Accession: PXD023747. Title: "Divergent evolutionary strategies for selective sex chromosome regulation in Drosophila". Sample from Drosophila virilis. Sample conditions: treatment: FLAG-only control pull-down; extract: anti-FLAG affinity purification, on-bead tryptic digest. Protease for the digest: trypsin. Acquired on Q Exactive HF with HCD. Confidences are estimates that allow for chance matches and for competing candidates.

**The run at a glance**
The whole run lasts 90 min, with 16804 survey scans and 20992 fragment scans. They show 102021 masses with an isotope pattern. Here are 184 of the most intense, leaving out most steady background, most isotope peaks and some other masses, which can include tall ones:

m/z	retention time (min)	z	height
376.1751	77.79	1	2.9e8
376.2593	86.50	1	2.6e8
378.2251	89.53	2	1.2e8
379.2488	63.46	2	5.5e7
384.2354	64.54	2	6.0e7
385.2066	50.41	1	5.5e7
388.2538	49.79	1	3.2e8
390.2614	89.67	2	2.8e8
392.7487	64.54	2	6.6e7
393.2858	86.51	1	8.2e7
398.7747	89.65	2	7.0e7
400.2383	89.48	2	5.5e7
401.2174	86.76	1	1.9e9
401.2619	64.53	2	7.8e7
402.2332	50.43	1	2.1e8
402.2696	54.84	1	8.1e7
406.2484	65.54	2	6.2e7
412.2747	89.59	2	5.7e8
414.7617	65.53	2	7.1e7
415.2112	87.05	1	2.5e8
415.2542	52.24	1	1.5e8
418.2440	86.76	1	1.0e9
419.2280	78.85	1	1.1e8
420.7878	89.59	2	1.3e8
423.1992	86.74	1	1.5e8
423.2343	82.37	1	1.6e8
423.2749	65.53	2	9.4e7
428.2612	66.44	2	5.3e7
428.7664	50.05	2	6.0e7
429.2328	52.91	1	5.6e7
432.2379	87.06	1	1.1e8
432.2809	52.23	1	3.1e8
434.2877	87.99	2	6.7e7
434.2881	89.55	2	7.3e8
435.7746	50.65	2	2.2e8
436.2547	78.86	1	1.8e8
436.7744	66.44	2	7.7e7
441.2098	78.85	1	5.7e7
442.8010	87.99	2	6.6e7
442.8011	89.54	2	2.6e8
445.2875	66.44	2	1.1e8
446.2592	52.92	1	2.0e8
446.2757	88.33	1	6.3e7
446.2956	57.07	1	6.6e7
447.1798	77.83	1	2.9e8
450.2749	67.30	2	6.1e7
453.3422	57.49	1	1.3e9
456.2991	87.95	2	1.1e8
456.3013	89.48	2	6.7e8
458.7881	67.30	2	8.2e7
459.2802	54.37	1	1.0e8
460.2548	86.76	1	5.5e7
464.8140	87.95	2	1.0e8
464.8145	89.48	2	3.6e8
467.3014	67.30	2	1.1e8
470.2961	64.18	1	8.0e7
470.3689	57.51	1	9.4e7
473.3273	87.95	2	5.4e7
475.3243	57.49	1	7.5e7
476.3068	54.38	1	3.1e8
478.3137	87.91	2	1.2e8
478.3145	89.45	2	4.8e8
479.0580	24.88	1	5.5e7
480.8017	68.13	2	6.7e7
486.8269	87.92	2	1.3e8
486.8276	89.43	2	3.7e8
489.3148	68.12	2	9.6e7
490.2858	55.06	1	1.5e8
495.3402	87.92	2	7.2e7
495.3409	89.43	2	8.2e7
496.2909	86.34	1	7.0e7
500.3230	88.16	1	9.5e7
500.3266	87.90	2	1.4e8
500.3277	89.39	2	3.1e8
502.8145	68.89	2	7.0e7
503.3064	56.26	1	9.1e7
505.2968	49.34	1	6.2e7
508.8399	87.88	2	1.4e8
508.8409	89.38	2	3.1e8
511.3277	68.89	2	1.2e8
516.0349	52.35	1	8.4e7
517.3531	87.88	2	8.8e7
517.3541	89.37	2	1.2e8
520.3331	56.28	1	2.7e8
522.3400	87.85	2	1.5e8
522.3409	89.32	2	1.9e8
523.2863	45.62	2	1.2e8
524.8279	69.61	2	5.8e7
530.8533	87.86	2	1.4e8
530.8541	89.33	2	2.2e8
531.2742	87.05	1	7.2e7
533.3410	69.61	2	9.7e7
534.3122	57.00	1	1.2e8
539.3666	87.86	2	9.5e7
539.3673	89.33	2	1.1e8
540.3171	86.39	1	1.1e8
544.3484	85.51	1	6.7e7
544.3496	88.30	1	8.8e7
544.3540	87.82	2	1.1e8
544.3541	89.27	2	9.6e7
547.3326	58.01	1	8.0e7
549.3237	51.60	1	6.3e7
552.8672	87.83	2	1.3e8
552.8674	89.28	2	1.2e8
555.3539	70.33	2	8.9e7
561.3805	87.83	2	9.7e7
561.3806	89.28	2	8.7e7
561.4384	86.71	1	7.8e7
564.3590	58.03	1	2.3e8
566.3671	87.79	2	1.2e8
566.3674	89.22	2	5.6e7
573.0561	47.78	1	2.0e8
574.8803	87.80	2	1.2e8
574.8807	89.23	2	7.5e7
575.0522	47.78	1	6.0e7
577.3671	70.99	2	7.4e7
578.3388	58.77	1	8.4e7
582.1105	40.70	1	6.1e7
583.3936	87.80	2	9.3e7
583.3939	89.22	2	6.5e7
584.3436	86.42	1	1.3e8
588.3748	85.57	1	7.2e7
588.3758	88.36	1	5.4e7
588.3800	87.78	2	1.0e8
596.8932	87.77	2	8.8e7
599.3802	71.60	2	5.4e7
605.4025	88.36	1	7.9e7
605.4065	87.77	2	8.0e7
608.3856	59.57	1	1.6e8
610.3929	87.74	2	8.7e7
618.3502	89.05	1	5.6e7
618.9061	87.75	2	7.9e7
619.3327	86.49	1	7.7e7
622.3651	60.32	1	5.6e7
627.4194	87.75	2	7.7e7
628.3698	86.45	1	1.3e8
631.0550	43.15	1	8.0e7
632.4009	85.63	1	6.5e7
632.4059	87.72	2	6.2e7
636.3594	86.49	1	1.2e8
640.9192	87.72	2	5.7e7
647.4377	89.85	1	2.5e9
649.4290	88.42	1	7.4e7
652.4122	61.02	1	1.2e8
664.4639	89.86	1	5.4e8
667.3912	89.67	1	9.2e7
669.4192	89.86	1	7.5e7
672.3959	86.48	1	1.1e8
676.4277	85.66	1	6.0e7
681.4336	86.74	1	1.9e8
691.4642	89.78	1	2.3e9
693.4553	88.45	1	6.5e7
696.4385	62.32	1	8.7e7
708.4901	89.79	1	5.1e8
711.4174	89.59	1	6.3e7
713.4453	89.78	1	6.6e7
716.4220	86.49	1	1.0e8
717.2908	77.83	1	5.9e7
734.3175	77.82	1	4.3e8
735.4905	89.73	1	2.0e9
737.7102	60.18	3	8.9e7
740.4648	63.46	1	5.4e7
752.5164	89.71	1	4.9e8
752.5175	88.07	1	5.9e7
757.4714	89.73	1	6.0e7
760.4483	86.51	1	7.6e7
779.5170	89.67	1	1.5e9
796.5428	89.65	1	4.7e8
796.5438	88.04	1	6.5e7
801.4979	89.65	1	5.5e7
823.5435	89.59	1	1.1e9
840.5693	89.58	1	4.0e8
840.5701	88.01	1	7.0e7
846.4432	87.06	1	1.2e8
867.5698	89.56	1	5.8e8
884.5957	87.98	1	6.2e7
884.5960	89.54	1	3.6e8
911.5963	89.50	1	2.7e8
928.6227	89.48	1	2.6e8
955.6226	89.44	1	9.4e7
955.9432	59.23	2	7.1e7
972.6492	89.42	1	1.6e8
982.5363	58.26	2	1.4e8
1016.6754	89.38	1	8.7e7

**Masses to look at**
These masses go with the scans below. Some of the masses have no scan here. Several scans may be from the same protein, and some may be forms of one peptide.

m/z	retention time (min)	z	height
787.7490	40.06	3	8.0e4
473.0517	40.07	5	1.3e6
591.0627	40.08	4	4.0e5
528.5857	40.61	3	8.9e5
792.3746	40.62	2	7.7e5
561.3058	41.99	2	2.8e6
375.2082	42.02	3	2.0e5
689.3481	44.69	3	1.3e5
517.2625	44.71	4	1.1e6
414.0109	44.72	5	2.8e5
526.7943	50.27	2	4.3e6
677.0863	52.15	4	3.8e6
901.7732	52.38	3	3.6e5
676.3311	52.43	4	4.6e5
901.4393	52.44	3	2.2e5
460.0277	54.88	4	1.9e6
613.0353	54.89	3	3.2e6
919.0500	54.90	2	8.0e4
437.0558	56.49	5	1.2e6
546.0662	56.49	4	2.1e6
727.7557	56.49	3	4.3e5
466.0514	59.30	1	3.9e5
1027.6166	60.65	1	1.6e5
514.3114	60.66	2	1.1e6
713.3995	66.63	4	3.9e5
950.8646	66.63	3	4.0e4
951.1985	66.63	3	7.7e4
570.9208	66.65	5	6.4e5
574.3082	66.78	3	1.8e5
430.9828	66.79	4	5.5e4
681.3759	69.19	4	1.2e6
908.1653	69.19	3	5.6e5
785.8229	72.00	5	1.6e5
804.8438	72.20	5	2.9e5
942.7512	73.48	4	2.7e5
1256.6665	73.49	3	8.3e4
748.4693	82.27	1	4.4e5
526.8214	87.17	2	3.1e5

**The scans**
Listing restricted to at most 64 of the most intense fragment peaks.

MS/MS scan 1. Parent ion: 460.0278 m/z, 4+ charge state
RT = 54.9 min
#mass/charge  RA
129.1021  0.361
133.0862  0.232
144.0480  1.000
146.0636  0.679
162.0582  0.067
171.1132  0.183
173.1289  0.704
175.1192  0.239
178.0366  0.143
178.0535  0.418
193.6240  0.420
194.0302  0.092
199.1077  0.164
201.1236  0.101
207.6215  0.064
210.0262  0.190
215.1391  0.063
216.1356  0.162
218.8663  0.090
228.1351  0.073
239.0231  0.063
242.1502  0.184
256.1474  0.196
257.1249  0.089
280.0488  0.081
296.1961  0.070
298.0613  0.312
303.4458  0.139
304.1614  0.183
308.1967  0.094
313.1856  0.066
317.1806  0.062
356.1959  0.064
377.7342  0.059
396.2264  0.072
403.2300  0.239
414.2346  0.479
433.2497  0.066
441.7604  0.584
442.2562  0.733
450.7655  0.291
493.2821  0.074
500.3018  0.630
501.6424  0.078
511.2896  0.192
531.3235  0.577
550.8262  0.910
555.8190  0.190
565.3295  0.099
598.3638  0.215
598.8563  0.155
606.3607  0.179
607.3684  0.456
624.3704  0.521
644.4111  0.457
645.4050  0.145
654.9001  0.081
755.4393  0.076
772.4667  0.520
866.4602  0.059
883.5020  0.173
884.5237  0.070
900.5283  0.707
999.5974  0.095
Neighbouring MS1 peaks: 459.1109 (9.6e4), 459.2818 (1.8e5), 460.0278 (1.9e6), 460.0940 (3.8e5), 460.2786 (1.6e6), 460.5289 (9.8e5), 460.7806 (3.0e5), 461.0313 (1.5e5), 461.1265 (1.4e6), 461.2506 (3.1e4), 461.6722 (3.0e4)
Possible peptides:
* SKTPPLLTVQQIKVER [0.99]
Assignments: 173.13 -> int. TV-CO, 175.12 -> y_1, 199.11 -> b_2-NH3, 201.12 -> int. TV, 207.62 -> b_4++, 215.14 -> int. LT, 216.14 -> b_2, 228.14 -> int. VQ, 242.15 -> int. QI, 256.15 -> b_5++, 257.12 -> int. QQ, 304.16 -> y_2, 308.20 -> int. PPL, 317.18 -> b_3, 356.20 -> int. VQQ, 377.73 -> y_6-H2O++, 396.23 -> b_4-H2O, 403.23 -> y_3, 414.23 -> b_4, 441.76 -> y_7-H2O++, 442.26 -> y_7-NH3++, 450.77 -> y_7++, 493.28 -> b_5-H2O, 500.30 -> y_8++, 511.29 -> b_5, 531.32 -> y_4, 550.83 -> y_9++, 598.36 -> y_10-H2O++, 598.86 -> y_10-NH3++, 606.36 -> b_6-H2O, 607.37 -> y_10++, 624.37 -> b_6, 644.41 -> y_5, 654.90 -> y_11-H2O++, 755.44 -> y_6-NH3, 772.47 -> y_6, 883.50 -> y_7-NH3, 900.53 -> y_7, 999.60 -> y_8

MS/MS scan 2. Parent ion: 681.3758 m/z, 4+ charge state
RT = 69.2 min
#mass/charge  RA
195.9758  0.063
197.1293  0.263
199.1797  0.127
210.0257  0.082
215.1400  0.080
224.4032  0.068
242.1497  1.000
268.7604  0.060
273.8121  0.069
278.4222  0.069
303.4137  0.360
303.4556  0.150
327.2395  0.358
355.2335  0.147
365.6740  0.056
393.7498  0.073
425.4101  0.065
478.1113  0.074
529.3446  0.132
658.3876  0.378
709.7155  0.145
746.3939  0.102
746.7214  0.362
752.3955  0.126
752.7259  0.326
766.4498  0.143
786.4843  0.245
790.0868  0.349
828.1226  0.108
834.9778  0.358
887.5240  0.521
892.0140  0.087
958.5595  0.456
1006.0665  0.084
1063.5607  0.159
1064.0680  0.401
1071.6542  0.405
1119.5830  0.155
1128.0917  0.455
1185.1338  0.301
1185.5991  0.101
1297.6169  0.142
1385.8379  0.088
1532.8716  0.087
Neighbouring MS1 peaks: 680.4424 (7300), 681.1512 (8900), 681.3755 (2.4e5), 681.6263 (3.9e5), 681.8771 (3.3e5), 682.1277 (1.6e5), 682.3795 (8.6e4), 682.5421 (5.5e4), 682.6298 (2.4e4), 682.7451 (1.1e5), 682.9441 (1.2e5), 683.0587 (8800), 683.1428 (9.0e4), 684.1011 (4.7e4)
Possible peptides:
* IGALLEDNDLHFEALLATKEQLLR [0.99]
Assignments: 242.15 -> b_3, 327.24 -> a_4, 355.23 -> b_4, 393.75 -> y_6++, 529.34 -> y_4, 658.39 -> y_5, 752.40 -> y_19+++, 752.73 -> y_19+++ isotope, 766.45 -> y_13++, 786.48 -> y_6, 790.09 -> y_20+++, 834.98 -> y_14++, 887.52 -> y_7, 958.56 -> y_8, 1006.07 -> y_17++, 1063.56 -> y_18++, 1071.65 -> y_9, 1119.58 -> y_19-NH3++, 1128.09 -> y_19++

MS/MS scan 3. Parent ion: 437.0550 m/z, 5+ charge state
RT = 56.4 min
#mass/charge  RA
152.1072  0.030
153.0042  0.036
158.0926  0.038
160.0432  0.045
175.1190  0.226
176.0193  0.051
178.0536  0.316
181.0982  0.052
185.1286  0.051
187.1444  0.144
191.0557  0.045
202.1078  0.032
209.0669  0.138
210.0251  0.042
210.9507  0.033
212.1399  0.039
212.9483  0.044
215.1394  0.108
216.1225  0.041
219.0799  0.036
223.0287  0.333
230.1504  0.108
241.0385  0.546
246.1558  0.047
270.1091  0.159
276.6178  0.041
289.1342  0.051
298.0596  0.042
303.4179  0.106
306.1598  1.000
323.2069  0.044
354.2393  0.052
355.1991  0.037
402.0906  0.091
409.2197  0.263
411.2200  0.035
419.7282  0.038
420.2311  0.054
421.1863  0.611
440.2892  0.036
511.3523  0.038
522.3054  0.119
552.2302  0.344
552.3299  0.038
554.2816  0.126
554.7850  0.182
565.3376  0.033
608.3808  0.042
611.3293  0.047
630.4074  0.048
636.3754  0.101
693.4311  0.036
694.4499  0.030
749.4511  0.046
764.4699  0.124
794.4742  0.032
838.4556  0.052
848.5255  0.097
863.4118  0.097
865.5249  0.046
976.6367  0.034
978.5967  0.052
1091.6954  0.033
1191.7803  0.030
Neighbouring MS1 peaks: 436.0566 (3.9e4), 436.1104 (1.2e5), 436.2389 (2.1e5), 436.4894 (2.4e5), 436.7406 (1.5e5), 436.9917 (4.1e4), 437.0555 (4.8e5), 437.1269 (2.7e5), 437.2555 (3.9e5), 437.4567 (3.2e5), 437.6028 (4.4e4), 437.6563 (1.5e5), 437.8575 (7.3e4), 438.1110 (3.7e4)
Possible peptides:
* LTKPPKEIAIVKPTIMDMR [0.99]
Assignments: 158.09 -> y_1-NH3, 175.12 -> y_1, 187.14 -> a_2, 215.14 -> b_2, 276.62 -> y_4++, 289.13 -> y_2-NH3, 306.16 -> y_2, 323.21 -> int. KPP, 355.20 -> int. PKE, 421.19 -> y_3, 440.29 -> b_4, 552.23 -> y_4, 565.34 -> int. PPKEI, 636.38 -> int. PPKEIA, 794.47 -> b_7, 863.41 -> y_7, 978.60 -> b_9, 1091.70 -> b_10
Probable second peptide in the scan: KNRPDLNPGDLLYAR/4 at m/z 436.24, with 246.16 -> y_2, 409.22 -> y_3, 522.31 -> y_4, 611.33 -> b_5, 838.46 -> b_7

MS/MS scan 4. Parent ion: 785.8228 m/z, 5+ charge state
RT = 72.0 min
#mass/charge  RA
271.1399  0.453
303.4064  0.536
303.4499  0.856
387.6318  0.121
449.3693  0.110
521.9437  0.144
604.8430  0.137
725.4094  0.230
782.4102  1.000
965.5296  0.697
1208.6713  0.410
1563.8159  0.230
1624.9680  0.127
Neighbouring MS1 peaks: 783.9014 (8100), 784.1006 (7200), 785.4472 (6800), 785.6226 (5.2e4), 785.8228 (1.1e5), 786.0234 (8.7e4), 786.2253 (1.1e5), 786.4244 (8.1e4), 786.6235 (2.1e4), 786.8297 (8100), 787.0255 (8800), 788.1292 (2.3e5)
Possible peptides:
* GNVLEIVPSMEAVVELTNVPAVVPEEPPEDKNKPKR via the M+1 peak [0.55]
* something else [0.45]
Assignments: 271.14 -> b_3, 521.94 -> y_13+++, 604.84 -> y_10++, 782.41 -> y_13++, 965.53 -> y_17++, 1208.67 -> y_10, 1563.82 -> y_13

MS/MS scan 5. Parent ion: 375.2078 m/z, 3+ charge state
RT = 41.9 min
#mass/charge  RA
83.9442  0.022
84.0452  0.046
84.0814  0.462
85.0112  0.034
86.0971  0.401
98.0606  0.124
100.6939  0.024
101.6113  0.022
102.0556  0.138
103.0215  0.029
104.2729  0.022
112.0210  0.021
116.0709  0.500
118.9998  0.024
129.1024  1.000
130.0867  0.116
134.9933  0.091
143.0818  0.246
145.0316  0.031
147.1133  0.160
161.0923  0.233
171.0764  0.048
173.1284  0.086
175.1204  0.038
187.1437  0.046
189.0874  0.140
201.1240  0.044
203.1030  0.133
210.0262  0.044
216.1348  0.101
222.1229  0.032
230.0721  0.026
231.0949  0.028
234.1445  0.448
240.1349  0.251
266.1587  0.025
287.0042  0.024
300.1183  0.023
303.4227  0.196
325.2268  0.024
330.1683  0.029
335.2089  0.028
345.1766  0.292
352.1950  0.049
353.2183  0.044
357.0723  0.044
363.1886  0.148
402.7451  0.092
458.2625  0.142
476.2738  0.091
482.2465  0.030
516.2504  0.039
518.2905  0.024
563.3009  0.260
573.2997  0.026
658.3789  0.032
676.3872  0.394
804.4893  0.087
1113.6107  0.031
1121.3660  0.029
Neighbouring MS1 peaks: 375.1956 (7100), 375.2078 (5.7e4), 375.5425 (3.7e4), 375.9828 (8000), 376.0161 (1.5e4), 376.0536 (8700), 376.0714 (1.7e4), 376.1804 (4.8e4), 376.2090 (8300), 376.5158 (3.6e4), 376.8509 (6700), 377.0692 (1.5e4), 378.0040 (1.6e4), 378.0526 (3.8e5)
Possible peptides:
* STEKLSLESK via the M+2 peak [0.99]
Assignments: 84.05 -> immonium E-H2O, 84.08 -> immonium K-NH3, 86.10 -> immonium L/I, 102.06 -> immonium E, 129.10 -> y_1-H2O, 130.09 -> y_1-NH3, 147.11 -> y_1, 161.09 -> a_2, 171.08 -> b_2-H2O, 173.13 -> int. LS-CO, 189.09 -> b_2, 201.12 -> int. LS, 216.13 -> y_2-H2O, 234.14 -> y_2, 300.12 -> b_3-H2O, 330.17 -> int. SLE, 345.18 -> y_3-H2O, 363.19 -> y_3, 402.75 -> y_7++, 458.26 -> y_4-H2O, 476.27 -> y_4, 563.30 -> y_5, 658.38 -> y_6-H2O, 676.39 -> y_6, 804.49 -> y_7

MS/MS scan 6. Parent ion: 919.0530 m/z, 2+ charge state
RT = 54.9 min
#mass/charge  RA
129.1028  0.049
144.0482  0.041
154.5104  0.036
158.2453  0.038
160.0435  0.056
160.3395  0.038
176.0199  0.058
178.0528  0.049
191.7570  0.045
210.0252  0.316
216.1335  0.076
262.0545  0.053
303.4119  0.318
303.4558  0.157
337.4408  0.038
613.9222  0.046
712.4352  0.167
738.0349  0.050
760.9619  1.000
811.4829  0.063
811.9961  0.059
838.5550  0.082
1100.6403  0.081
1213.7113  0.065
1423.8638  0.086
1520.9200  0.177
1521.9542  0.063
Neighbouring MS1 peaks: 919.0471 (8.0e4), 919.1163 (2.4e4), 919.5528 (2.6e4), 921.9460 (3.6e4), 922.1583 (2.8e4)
Possible peptides:
* SKTPPLLTVQQIKVER [0.90]
Assignments: 216.13 -> b_2, 712.44 -> y_12++, 760.96 -> y_13++, 811.48 -> y_14++, 1100.64 -> y_9, 1213.71 -> y_10, 1423.86 -> y_12, 1520.92 -> y_13

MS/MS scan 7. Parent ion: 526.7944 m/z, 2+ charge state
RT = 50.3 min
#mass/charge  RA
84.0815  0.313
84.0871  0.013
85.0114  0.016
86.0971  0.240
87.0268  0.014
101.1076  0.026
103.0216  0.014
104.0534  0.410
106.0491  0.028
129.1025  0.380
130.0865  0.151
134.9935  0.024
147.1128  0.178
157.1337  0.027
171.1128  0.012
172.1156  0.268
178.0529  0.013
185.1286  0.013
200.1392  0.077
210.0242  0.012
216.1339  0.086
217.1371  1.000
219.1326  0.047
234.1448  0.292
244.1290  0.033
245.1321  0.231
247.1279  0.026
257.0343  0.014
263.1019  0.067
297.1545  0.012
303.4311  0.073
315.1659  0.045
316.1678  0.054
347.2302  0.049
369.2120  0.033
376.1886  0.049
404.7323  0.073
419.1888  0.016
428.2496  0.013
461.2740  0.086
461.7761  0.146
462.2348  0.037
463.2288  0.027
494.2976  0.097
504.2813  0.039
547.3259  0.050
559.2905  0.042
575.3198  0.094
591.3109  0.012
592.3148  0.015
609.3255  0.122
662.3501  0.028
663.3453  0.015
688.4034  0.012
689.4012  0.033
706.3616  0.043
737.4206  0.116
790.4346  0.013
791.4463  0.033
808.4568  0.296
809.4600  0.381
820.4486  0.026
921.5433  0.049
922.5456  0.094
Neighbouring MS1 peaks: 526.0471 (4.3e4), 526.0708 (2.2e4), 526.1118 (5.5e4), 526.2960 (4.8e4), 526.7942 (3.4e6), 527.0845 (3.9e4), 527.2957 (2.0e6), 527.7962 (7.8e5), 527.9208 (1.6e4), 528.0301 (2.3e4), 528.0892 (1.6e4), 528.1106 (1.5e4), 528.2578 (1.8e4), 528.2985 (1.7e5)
Possible peptides:
* MLAKDFISK [0.99]
Assignments: 84.08 -> immonium K-NH3, 86.10 -> immonium L/I, 101.11 -> immonium K, 104.05 -> immonium M, 129.10 -> y_1-H2O, 130.09 -> y_1-NH3, 147.11 -> y_1, 157.13 -> int. LA-CO, 185.13 -> int. LA, 200.14 -> int. AK, 216.13 -> y_2-H2O, 217.14 -> a_2, 234.14 -> y_2, 244.13 -> int. KD, 245.13 -> b_2, 263.10 -> int. DF, 315.17 -> int. AKD, 316.17 -> b_3, 347.23 -> y_3, 369.21 -> y_6++, 376.19 -> int. DFI, 404.73 -> y_7++, 428.25 -> int. LAKD, 461.27 -> y_8++, 462.23 -> int. AKDF, 494.30 -> y_4, 504.28 -> int. KDFI, 559.29 -> b_5, 591.31 -> y_5-H2O, 609.33 -> y_5, 706.36 -> b_6, 737.42 -> y_6, 808.46 -> y_7, 921.54 -> y_8

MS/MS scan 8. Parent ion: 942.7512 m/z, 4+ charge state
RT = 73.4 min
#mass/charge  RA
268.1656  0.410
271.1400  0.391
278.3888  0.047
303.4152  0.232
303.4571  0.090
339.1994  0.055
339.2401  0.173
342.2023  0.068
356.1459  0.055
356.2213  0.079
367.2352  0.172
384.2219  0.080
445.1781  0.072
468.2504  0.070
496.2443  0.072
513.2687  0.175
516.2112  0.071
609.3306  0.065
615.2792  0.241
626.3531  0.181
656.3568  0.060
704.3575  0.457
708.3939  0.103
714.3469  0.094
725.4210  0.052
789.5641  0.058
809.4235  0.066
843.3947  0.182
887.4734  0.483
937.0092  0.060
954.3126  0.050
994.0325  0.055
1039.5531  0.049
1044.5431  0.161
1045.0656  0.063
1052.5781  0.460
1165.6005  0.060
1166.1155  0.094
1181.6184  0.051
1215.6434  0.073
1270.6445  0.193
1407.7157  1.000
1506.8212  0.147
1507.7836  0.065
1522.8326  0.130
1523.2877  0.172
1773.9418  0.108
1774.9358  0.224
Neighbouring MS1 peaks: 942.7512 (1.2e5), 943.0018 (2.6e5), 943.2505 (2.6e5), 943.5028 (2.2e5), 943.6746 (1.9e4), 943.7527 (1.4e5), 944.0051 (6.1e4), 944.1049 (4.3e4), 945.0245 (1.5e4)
Possible peptides:
* GNVLEIVPSMEAVVELTNVPAVVPEEPPEDKNKPK [0.90]
Assignments: 268.17 -> int. VPA, 271.14 -> b_3, 342.20 -> int. VLE, 356.15 -> int. PEE, 356.22 -> int. LEI, 367.24 -> int. VPAV, 384.22 -> b_4, 445.18 -> int. PSME, 496.24 -> b_5-NH3, 513.27 -> b_5, 516.21 -> int. PSMEA, 609.33 -> b_6-NH3, 615.28 -> int. PSMEAV, 626.35 -> b_6, 704.36 -> y_12++, 708.39 -> b_7-NH3, 725.42 -> b_7, 887.47 -> y_16++, 937.01 -> y_17++, 994.03 -> y_18++, 1044.54 -> y_19++, 1052.58 -> y_9, 1181.62 -> y_10, 1407.72 -> y_12, 1773.94 -> y_16, 1774.94 -> y_16 isotope

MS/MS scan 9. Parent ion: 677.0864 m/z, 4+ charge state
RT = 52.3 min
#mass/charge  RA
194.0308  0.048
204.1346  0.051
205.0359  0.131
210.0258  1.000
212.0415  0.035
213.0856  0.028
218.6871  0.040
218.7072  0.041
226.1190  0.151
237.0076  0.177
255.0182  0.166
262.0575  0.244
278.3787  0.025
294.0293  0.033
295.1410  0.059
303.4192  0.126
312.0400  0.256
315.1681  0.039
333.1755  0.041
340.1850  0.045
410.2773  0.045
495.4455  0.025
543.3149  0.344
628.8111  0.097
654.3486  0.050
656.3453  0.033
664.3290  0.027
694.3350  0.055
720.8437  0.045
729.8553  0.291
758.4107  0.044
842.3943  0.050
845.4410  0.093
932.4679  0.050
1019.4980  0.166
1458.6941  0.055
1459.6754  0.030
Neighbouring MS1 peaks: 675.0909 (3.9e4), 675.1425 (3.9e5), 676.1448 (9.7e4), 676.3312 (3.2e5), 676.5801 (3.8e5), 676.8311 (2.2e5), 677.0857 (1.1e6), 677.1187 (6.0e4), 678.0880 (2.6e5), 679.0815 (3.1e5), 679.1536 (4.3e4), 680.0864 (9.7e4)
Possible peptides:
* KPAIFDKDEPDMAPQSSSSQPLEGK via the M+3 peak [0.90]
Assignments: 204.13 -> y_2, 315.17 -> y_3-H2O, 333.18 -> y_3, 340.19 -> int. PLE, 410.28 -> b_4, 543.31 -> y_5, 628.81 -> b_11++, 694.34 -> b_12++, 720.84 -> b_13-H2O++, 729.86 -> b_13++, 758.41 -> y_7, 842.39 -> b_15++, 845.44 -> y_8, 932.47 -> y_9, 1019.50 -> y_10, 1458.69 -> b_13

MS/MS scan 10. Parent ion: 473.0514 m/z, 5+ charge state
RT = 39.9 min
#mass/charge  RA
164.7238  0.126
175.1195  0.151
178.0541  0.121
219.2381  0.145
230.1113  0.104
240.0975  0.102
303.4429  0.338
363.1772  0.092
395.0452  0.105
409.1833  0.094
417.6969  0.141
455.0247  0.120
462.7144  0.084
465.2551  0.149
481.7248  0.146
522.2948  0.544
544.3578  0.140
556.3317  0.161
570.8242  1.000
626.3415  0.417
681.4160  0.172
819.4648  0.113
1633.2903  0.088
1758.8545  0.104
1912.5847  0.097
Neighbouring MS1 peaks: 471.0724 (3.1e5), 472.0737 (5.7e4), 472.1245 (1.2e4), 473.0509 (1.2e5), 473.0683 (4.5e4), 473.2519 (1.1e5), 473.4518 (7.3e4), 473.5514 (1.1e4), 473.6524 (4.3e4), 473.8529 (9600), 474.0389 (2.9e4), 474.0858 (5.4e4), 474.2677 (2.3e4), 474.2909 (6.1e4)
Possible peptides:
* QQQHTQTQLQPPQHHQLKR [0.90]
Assignments: 175.12 -> y_1, 240.10 -> b_2-NH3, 363.18 -> int. PQH, 417.70 -> b_7-H2O++, 465.26 -> y_7-NH3++, 481.72 -> b_8-H2O++, 522.29 -> y_8++, 544.36 -> y_4, 570.82 -> y_9++, 626.34 -> y_10-NH3++, 681.42 -> y_5

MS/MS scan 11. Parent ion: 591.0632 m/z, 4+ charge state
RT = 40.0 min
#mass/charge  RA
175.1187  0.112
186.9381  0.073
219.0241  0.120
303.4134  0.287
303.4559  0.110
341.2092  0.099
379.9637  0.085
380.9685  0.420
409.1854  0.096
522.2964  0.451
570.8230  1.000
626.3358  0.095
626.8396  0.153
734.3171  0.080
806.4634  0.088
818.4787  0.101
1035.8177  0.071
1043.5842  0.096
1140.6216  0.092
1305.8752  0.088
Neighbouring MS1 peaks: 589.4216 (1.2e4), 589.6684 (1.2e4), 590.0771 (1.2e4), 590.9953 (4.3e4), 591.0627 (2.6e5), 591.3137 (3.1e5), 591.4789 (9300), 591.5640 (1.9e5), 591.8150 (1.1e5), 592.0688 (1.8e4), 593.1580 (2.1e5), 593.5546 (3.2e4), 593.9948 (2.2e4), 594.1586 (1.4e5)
Same neutral mass as scan 10, at another charge and at about the same time. The peaks in common include scan 10's y_1, y_8++ and y_9++.
Possible peptides:
* QQQHTQTQLQPPQHHQLKR [0.90]
Assignments: 175.12 -> y_1, 341.21 -> y_5++, 522.30 -> y_8++, 570.82 -> y_9++, 626.34 -> y_10-NH3++, 734.32 -> b_6-NH3, 818.48 -> y_6, 1043.58 -> y_8

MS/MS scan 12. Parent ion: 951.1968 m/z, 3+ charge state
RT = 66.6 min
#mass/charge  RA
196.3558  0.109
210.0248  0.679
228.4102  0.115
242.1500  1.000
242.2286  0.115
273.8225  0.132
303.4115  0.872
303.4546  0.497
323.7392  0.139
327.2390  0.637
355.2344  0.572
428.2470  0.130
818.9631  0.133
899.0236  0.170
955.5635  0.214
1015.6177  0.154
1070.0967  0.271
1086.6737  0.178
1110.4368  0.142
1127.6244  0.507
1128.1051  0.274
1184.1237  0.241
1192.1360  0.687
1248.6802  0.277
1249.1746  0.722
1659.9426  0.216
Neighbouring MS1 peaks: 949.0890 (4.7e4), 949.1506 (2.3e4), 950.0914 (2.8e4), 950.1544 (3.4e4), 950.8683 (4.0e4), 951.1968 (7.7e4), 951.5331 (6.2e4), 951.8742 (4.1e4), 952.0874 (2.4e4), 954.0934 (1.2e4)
Possible peptides:
* IGALLEDNDLHFEALLATKEQLLRK via the M+1 peak [0.90]
Assignments: 242.15 -> b_3, 327.24 -> a_4, 355.23 -> b_4, 899.02 -> y_15++, 955.56 -> y_16++, 1015.62 -> y_8, 1070.10 -> y_18++, 1086.67 -> y_9, 1127.62 -> y_19++, 1192.14 -> y_20++, 1248.68 -> y_21++, 1249.17 -> y_21++ isotope

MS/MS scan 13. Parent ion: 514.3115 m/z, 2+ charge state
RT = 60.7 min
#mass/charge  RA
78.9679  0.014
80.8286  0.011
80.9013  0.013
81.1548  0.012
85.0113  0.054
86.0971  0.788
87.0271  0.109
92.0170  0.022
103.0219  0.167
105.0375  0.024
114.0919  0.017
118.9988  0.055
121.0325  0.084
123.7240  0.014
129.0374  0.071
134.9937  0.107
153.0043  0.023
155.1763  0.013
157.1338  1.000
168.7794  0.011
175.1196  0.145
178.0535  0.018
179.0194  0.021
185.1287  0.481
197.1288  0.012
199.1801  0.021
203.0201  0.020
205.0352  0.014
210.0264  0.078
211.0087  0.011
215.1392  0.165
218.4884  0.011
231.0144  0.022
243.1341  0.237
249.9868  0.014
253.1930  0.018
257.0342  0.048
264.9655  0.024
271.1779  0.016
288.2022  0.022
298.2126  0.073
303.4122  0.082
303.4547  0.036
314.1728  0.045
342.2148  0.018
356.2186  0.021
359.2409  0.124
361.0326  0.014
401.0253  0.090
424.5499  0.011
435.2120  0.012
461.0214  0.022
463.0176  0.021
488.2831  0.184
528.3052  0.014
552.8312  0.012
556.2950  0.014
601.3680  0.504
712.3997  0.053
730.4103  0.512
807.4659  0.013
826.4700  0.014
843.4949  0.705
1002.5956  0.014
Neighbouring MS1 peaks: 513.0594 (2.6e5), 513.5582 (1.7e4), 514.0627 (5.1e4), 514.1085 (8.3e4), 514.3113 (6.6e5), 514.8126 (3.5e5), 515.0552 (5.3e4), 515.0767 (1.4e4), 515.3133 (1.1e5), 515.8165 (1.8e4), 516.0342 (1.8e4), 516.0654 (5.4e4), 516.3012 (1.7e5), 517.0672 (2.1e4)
Possible peptides:
* AILELEAIR [0.99]
Assignments: 86.10 -> immonium L/I, 157.13 -> a_2, 175.12 -> y_1, 185.13 -> b_2, 215.14 -> int. LE-CO, 243.13 -> int. LE, 271.18 -> y_2-NH3, 288.20 -> y_2, 298.21 -> b_3, 314.17 -> int. LEA, 342.21 -> y_3-NH3, 356.22 -> int. ILE, 359.24 -> y_3, 488.28 -> y_4, 601.37 -> y_5, 712.40 -> y_6-H2O, 730.41 -> y_6, 826.47 -> y_7-NH3, 843.49 -> y_7

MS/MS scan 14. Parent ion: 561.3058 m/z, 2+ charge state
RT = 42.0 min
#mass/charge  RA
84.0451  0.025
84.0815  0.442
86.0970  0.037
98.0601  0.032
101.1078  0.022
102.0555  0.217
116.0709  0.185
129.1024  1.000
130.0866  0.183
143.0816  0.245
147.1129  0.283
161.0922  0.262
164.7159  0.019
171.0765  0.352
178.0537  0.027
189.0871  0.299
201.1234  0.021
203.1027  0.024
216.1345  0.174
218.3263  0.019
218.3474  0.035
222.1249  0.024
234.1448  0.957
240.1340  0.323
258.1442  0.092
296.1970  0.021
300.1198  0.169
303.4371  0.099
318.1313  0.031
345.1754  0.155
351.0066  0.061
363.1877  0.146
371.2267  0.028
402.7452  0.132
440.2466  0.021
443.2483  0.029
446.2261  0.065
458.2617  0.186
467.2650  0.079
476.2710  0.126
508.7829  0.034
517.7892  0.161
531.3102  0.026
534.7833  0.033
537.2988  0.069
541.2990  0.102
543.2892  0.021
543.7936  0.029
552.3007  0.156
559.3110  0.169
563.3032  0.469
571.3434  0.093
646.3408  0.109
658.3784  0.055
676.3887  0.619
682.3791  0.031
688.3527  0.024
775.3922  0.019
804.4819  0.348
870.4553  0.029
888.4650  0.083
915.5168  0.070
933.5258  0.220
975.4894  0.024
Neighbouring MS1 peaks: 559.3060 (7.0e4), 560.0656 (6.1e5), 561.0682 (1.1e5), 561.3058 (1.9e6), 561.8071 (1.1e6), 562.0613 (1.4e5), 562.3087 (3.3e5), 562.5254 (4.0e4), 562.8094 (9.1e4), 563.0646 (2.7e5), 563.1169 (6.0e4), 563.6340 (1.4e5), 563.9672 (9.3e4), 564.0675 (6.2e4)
Possible peptides:
* STEKLSLESK [0.99]
Assignments: 84.05 -> immonium E-H2O, 84.08 -> immonium K-NH3, 86.10 -> immonium L/I, 101.11 -> immonium K, 102.06 -> immonium E, 129.10 -> y_1-H2O, 130.09 -> y_1-NH3, 147.11 -> y_1, 161.09 -> a_2, 171.08 -> b_2-H2O, 189.09 -> b_2, 201.12 -> int. LS, 216.13 -> y_2-H2O, 234.14 -> y_2, 240.13 -> int. EK-H2O, 258.14 -> int. EK, 300.12 -> b_3-H2O, 318.13 -> b_3, 345.18 -> y_3-H2O, 363.19 -> y_3, 371.23 -> int. EKL, 402.75 -> y_7++, 443.25 -> int. LSLE, 446.23 -> b_4, 458.26 -> y_4-H2O, 467.27 -> y_8++, 476.27 -> y_4, 508.78 -> y_9-H2O++, 517.79 -> y_9++, 531.31 -> a_5, 541.30 -> b_5-H2O, 552.30 -> precursor-H2O++, 559.31 -> b_5, 563.30 -> y_5, 646.34 -> b_6, 658.38 -> y_6-H2O, 676.39 -> y_6, 804.48 -> y_7, 870.46 -> b_8-H2O, 888.47 -> b_8, 915.52 -> y_8-H2O, 933.53 -> y_8

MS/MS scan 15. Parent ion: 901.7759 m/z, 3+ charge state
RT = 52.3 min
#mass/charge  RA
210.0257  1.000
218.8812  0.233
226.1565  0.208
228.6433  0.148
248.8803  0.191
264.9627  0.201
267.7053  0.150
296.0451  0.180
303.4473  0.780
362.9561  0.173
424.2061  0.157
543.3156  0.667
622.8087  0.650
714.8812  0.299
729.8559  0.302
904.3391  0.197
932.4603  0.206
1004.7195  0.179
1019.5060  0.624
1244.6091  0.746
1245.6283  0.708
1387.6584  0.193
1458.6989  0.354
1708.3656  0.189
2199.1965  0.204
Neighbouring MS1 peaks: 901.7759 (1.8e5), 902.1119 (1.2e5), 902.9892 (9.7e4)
Possible peptides:
* KPAIFDKDEPDMAPQSSSSQPLEGK via the M+1 peak [0.90]
Assignments: 226.16 -> b_2, 543.32 -> y_5, 622.81 -> y_12++, 729.86 -> b_13++, 932.46 -> y_9, 1019.51 -> y_10, 1244.61 -> y_12, 1387.66 -> b_12, 1458.70 -> b_13

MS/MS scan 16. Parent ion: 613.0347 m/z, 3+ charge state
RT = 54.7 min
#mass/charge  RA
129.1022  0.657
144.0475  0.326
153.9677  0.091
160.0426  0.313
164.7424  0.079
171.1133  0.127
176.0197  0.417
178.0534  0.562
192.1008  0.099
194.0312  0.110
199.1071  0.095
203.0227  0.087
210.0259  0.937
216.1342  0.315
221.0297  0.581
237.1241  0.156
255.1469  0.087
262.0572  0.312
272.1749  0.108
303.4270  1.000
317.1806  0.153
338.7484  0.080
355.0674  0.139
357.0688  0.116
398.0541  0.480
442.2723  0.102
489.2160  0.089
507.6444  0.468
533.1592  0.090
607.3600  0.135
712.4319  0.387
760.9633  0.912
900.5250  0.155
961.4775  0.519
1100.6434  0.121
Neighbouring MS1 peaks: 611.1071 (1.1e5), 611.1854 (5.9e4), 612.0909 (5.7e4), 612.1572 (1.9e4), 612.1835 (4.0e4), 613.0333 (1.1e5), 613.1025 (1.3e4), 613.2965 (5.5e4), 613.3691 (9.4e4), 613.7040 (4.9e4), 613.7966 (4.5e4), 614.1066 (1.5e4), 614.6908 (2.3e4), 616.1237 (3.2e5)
The same neutral mass as scan 1, at another charge and at about the same time. Recurring here: that scan's b_2, b_3, y_7 and y_10++.
Possible peptides:
* SKTPPLLTVQQIKVER [0.90]
Assignments: 199.11 -> b_2-NH3, 216.13 -> b_2, 317.18 -> b_3, 507.64 -> y_13+++, 607.36 -> y_10++, 712.43 -> y_12++, 760.96 -> y_13++, 900.53 -> y_7, 1100.64 -> y_9

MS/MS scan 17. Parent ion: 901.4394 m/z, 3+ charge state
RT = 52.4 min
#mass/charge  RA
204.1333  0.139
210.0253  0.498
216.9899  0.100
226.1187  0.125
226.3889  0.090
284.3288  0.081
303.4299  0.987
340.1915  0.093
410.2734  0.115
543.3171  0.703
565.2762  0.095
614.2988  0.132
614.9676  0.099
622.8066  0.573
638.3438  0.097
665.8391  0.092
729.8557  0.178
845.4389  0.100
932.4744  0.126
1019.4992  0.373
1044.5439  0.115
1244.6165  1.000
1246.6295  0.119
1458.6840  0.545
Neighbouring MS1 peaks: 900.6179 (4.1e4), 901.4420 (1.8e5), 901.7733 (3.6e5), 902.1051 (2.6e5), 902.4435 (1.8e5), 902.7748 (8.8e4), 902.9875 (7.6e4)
Possible peptides:
* KPAIFDKDEPDMAPQSSSSQPLEGK [0.90]
Assignments: 204.13 -> y_2, 226.12 -> int. PQ, 410.27 -> b_4, 543.32 -> y_5, 565.28 -> y_11-H2O++, 614.30 -> y_12-NH3++, 622.81 -> y_12++, 729.86 -> b_13++, 845.44 -> y_8, 932.47 -> y_9, 1019.50 -> y_10, 1044.54 -> b_9, 1244.62 -> y_12, 1458.68 -> b_13

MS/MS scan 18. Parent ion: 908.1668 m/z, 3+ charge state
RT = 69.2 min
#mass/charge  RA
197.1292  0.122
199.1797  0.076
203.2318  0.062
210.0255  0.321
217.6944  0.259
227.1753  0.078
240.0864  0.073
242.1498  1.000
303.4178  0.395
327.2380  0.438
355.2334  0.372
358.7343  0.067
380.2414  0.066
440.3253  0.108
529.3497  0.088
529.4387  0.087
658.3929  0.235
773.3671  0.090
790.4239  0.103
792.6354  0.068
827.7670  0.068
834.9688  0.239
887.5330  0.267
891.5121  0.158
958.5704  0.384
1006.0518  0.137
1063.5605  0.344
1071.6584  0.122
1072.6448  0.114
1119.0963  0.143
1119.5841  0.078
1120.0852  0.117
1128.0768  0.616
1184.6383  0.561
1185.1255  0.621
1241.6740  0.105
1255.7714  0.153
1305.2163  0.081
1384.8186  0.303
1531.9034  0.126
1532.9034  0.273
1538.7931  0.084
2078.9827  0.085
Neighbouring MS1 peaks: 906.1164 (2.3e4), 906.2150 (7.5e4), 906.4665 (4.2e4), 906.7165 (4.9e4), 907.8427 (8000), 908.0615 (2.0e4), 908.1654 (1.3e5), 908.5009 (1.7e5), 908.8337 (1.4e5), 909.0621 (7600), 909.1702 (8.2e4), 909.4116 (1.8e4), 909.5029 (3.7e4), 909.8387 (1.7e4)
Same neutral mass as scan 2, at another charge and at about the same time. Recurring here: scan 2's y_5, y_7, y_8, y_9, y_14++, y_17++, y_18++ and y_19++.
Possible peptides:
* IGALLEDNDLHFEALLATKEQLLR [0.99]
Assignments: 199.18 -> int. LL-CO, 227.18 -> int. LL, 242.15 -> b_3, 327.24 -> a_4, 355.23 -> b_4, 529.35 -> y_4, 658.39 -> y_5, 834.97 -> y_14++, 887.53 -> y_7, 891.51 -> y_15++, 958.57 -> y_8, 1006.05 -> y_17++, 1063.56 -> y_18++, 1071.66 -> y_9, 1119.10 -> y_19-H2O++, 1119.58 -> y_19-NH3++, 1120.09 -> y_19-NH3++ isotope, 1128.08 -> y_19++, 1184.64 -> y_20++, 1255.77 -> y_11, 1305.22 -> y_23++, 1384.82 -> y_12, 1531.90 -> y_13

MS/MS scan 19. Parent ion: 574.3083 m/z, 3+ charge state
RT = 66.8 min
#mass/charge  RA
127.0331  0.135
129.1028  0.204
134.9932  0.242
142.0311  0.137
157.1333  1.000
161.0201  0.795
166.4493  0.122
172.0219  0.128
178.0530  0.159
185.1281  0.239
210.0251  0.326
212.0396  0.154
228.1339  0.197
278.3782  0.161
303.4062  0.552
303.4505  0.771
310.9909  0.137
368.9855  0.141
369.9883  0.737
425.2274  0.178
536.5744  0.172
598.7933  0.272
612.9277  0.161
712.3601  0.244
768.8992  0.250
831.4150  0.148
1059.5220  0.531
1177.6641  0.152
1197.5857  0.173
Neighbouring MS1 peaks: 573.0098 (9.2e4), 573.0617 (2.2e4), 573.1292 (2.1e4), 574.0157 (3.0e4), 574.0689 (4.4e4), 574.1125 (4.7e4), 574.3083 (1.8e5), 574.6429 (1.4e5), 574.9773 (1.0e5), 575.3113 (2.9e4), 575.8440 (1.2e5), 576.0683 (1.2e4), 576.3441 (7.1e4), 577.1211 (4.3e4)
Possible peptides:
* ALINIHDLYDKFMK [0.90]
Assignments: 129.10 -> y_1-H2O, 157.13 -> a_2, 185.13 -> b_2, 425.23 -> y_3, 598.79 -> y_9++, 712.36 -> y_11++, 768.90 -> y_12++, 831.42 -> y_6, 1059.52 -> y_8

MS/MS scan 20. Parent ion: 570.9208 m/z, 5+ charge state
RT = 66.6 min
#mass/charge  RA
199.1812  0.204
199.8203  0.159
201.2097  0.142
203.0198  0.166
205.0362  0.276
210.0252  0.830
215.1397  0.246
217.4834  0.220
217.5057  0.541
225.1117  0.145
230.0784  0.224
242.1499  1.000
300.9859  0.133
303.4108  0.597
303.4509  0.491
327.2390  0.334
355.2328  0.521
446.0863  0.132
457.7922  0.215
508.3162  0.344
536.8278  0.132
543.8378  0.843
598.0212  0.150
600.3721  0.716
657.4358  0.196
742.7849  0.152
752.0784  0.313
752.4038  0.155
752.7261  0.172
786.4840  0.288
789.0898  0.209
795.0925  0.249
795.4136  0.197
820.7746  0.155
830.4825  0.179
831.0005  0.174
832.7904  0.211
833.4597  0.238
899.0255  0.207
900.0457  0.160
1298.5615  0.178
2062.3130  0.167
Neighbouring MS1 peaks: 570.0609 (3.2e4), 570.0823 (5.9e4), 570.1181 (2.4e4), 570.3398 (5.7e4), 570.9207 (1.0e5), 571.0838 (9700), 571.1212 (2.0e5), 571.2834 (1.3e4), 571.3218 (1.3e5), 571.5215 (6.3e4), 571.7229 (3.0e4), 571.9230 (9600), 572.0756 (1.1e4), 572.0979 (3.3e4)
Against scan 18, the neutral mass is about 128.09 Da heavier. The peaks in common include scan 18's b_3 and b_4. Moved by the same mass, divided by the ion's charge: that scan's y_4 to 657.44 (y_5 here), y_5 to 786.48 (y_6 here), y_14++ to 899.03 (y_15++ here).
Possible peptides:
* IGALLEDNDLHFEALLATKEQLLRK [0.99]
Assignments: 230.08 -> int. DN, 242.15 -> b_3, 327.24 -> a_4, 355.23 -> b_4, 457.79 -> y_7++, 508.32 -> y_8++, 543.84 -> y_9++, 600.37 -> y_10++, 657.44 -> y_5, 752.08 -> y_19+++, 786.48 -> y_6, 795.09 -> y_20+++, 830.48 -> y_14++, 832.79 -> y_21+++, 899.03 -> y_15++

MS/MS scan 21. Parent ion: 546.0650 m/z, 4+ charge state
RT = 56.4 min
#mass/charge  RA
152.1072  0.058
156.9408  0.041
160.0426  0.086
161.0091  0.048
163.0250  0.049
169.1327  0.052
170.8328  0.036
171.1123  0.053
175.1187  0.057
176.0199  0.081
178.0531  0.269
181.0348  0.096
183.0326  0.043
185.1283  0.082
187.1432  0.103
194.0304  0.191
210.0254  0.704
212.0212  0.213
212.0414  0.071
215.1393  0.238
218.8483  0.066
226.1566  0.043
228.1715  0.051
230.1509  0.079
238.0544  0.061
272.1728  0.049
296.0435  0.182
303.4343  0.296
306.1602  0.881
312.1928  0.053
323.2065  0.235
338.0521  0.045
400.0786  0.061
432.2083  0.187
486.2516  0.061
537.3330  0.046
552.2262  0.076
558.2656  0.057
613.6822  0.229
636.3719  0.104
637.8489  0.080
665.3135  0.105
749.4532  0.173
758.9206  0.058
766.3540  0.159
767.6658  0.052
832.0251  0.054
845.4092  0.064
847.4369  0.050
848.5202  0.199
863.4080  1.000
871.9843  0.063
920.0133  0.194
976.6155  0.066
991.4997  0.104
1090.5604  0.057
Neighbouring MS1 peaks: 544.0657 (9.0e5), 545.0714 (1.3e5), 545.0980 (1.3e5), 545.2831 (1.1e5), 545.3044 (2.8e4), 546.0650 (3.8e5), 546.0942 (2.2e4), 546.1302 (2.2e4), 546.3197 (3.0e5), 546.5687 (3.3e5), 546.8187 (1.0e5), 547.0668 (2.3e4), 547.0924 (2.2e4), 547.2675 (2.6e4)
Same neutral mass as scan 3, at another charge and at about the same time. Shared peaks include scan 3's b_2, y_1, y_2, y_4 and y_7.
Possible peptides:
* LTKPPKEIAIVKPTIMDMR [0.90]
Assignments: 175.12 -> y_1, 185.13 -> int. IA, 187.14 -> a_2, 215.14 -> b_2, 226.16 -> int. KP, 228.17 -> int. VK, 230.15 -> int. TK, 306.16 -> y_2, 312.19 -> int. PTI, 323.21 -> int. KPP, 432.21 -> y_7++, 537.33 -> b_5, 552.23 -> y_4, 613.68 -> y_16+++, 636.37 -> int. PPKEIA, 637.85 -> y_11++, 665.31 -> y_5, 758.92 -> y_13++, 766.35 -> y_6, 845.41 -> y_7-H2O, 863.41 -> y_7, 920.01 -> y_16++, 991.50 -> y_8, 1090.56 -> y_9

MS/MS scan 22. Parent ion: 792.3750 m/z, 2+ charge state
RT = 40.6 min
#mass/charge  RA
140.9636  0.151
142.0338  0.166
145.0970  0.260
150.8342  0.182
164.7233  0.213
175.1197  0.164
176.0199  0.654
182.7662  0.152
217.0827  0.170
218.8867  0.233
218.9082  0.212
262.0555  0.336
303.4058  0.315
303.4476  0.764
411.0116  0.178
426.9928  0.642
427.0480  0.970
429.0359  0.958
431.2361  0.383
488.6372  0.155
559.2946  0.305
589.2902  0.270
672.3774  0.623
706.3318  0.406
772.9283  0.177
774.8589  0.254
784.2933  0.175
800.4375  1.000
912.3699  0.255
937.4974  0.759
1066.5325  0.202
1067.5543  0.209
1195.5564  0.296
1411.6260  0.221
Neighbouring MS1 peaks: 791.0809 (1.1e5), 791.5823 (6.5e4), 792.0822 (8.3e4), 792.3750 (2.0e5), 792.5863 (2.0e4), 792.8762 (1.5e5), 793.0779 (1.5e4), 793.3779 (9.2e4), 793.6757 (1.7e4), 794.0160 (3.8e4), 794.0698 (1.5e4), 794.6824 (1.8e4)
Possible peptides:
* TASEEEHQLQQQR [0.99]
Assignments: 145.10 -> a_2, 175.12 -> y_1, 431.24 -> y_3, 559.29 -> y_4, 589.29 -> y_9-H2O++, 672.38 -> y_5, 706.33 -> y_11++, 800.44 -> y_6, 912.37 -> b_8, 937.50 -> y_7, 1066.53 -> y_8

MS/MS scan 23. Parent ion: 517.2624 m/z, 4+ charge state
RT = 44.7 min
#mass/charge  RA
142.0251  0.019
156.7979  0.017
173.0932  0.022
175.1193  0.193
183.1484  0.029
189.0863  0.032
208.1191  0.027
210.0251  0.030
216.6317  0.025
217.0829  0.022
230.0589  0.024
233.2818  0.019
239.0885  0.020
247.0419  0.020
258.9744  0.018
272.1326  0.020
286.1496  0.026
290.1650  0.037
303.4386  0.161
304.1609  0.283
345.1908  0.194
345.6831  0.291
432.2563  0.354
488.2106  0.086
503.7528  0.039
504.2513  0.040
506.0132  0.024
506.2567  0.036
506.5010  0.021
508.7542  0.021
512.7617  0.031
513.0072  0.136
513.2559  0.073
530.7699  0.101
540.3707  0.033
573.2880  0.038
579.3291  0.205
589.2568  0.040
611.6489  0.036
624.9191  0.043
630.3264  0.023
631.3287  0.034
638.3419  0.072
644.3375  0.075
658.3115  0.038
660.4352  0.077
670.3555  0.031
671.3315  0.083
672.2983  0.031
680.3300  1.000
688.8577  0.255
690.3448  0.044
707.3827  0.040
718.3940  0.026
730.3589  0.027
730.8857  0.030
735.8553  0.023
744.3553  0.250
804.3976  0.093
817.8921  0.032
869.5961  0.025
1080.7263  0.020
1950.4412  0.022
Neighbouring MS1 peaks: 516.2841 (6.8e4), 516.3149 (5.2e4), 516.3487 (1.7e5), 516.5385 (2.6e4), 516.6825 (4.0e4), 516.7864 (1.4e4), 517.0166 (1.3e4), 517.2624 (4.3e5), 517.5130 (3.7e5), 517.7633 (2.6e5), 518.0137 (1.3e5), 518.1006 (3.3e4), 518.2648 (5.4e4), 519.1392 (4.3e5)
Possible peptides:
* SERDTTTLRPSDQFKER [0.99]
Assignments: 175.12 -> y_1, 189.09 -> a_2, 208.12 -> y_3-NH3++, 216.63 -> y_3++, 217.08 -> b_2, 272.13 -> int. RD, 286.15 -> y_2-H2O, 290.17 -> y_4++, 304.16 -> y_2, 345.19 -> a_3, 345.68 -> y_5-NH3++, 432.26 -> y_3, 488.21 -> b_4, 503.75 -> y_8++, 504.25 -> y_8++ isotope, 512.76 -> precursor-H2O++++, 513.01 -> precursor-NH3++++, 513.26 -> precursor-NH3++++ isotope, 530.77 -> b_9++, 573.29 -> y_9-NH3++, 579.33 -> y_4, 589.26 -> b_5, 638.34 -> y_10++, 671.33 -> b_12-H2O++, 672.30 -> b_6-H2O, 680.33 -> b_12++, 688.86 -> y_11++, 690.34 -> y_5-NH3, 707.38 -> y_5, 730.89 -> y_12-NH3++, 735.86 -> b_13-NH3++, 744.36 -> b_13++, 804.40 -> y_6-H2O, 817.89 -> b_14++

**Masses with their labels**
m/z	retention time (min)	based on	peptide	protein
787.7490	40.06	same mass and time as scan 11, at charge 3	QQQHTQTQLQPPQHHQLKR	Serine/arginine repetitive matrix protein 2 (B4LBE3)
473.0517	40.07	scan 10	QQQHTQTQLQPPQHHQLKR	Serine/arginine repetitive matrix protein 2 (B4LBE3)
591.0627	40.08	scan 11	QQQHTQTQLQPPQHHQLKR	Serine/arginine repetitive matrix protein 2 (B4LBE3)
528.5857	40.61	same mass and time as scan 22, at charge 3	TASEEEHQLQQQR	Serine/arginine repetitive matrix protein 2 (B4LBE3)
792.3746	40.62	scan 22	TASEEEHQLQQQR	Serine/arginine repetitive matrix protein 2 (B4LBE3)
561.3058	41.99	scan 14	STEKLSLESK	Serine/arginine repetitive matrix protein 2 (B4LBE3)
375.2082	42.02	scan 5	STEKLSLESK via the M+2 peak	Serine/arginine repetitive matrix protein 2 (B4LBE3)
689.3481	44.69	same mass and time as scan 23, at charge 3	SERDTTTLRPSDQFKER	Serine/arginine repetitive matrix protein 2 (B4LBE3)
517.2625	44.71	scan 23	SERDTTTLRPSDQFKER	Serine/arginine repetitive matrix protein 2 (B4LBE3)
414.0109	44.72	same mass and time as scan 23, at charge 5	SERDTTTLRPSDQFKER	Serine/arginine repetitive matrix protein 2 (B4LBE3)
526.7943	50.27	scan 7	MLAKDFISK	Serine/arginine repetitive matrix protein 2 (B4LBE3)
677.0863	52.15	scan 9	KPAIFDKDEPDMAPQSSSSQPLEGK via the M+3 peak	Serine/arginine repetitive matrix protein 2 (B4LBE3)
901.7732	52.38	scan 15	KPAIFDKDEPDMAPQSSSSQPLEGK via the M+1 peak	Serine/arginine repetitive matrix protein 2 (B4LBE3)
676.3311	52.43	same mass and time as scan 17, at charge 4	KPAIFDKDEPDMAPQSSSSQPLEGK	Serine/arginine repetitive matrix protein 2 (B4LBE3)
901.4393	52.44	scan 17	KPAIFDKDEPDMAPQSSSSQPLEGK	Serine/arginine repetitive matrix protein 2 (B4LBE3)
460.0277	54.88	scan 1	SKTPPLLTVQQIKVER	Serine/arginine repetitive matrix protein 2 (B4LBE3)
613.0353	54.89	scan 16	SKTPPLLTVQQIKVER	Serine/arginine repetitive matrix protein 2 (B4LBE3)
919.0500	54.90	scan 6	SKTPPLLTVQQIKVER	Serine/arginine repetitive matrix protein 2 (B4LBE3)
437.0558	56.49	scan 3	LTKPPKEIAIVKPTIMDMR	Serine/arginine repetitive matrix protein 2 (B4LBE3)
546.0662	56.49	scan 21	LTKPPKEIAIVKPTIMDMR	Serine/arginine repetitive matrix protein 2 (B4LBE3)
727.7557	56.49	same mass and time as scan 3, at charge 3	LTKPPKEIAIVKPTIMDMR	Serine/arginine repetitive matrix protein 2 (B4LBE3)
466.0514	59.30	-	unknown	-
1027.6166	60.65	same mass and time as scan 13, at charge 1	AILELEAIR	Serine/arginine repetitive matrix protein 2 (B4LBE3)
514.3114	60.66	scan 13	AILELEAIR	Serine/arginine repetitive matrix protein 2 (B4LBE3)
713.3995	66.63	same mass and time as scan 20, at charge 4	IGALLEDNDLHFEALLATKEQLLRK	Serine/arginine repetitive matrix protein 2 (B4LBE3)
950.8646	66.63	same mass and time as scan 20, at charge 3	IGALLEDNDLHFEALLATKEQLLRK	Serine/arginine repetitive matrix protein 2 (B4LBE3)
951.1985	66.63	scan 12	IGALLEDNDLHFEALLATKEQLLRK via the M+1 peak	Serine/arginine repetitive matrix protein 2 (B4LBE3)
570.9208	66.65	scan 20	IGALLEDNDLHFEALLATKEQLLRK	Serine/arginine repetitive matrix protein 2 (B4LBE3)
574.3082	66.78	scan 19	ALINIHDLYDKFMK	Serine/arginine repetitive matrix protein 2 (B4LBE3)
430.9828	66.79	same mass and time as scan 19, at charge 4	ALINIHDLYDKFMK	Serine/arginine repetitive matrix protein 2 (B4LBE3)
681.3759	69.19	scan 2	IGALLEDNDLHFEALLATKEQLLR	Serine/arginine repetitive matrix protein 2 (B4LBE3)
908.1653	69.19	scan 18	IGALLEDNDLHFEALLATKEQLLR	Serine/arginine repetitive matrix protein 2 (B4LBE3)
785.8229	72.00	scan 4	GNVLEIVPSMEAVVELTNVPAVVPEEPPEDKNKPKR via the M+1 peak (uncertain)	Serine/arginine repetitive matrix protein 2 (B4LBE3), if the peptide is right
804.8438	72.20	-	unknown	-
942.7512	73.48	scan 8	GNVLEIVPSMEAVVELTNVPAVVPEEPPEDKNKPK	Serine/arginine repetitive matrix protein 2 (B4LBE3)
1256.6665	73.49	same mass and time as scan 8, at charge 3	GNVLEIVPSMEAVVELTNVPAVVPEEPPEDKNKPK	Serine/arginine repetitive matrix protein 2 (B4LBE3)
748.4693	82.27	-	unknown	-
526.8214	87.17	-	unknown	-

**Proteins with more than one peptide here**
- Scans 1, 2, 3, 5, 6, 7, 8, 9, 10, 11, 12, 13, 14, 15, 16, 17, 18, 19, 20, 21, 22 and 23: 13 peptides of Serine/arginine repetitive matrix protein 2 (Dvir\GJ13409, B4LBE3). These scans cover residues 66-74, 93-101, 518-527, 673-697, 786-802, 811-826, 946-959, 1142-1154, 1193-1236, 1242-1260 and 1524-1558 of its 1893 residues. Scan 4 may belong here too.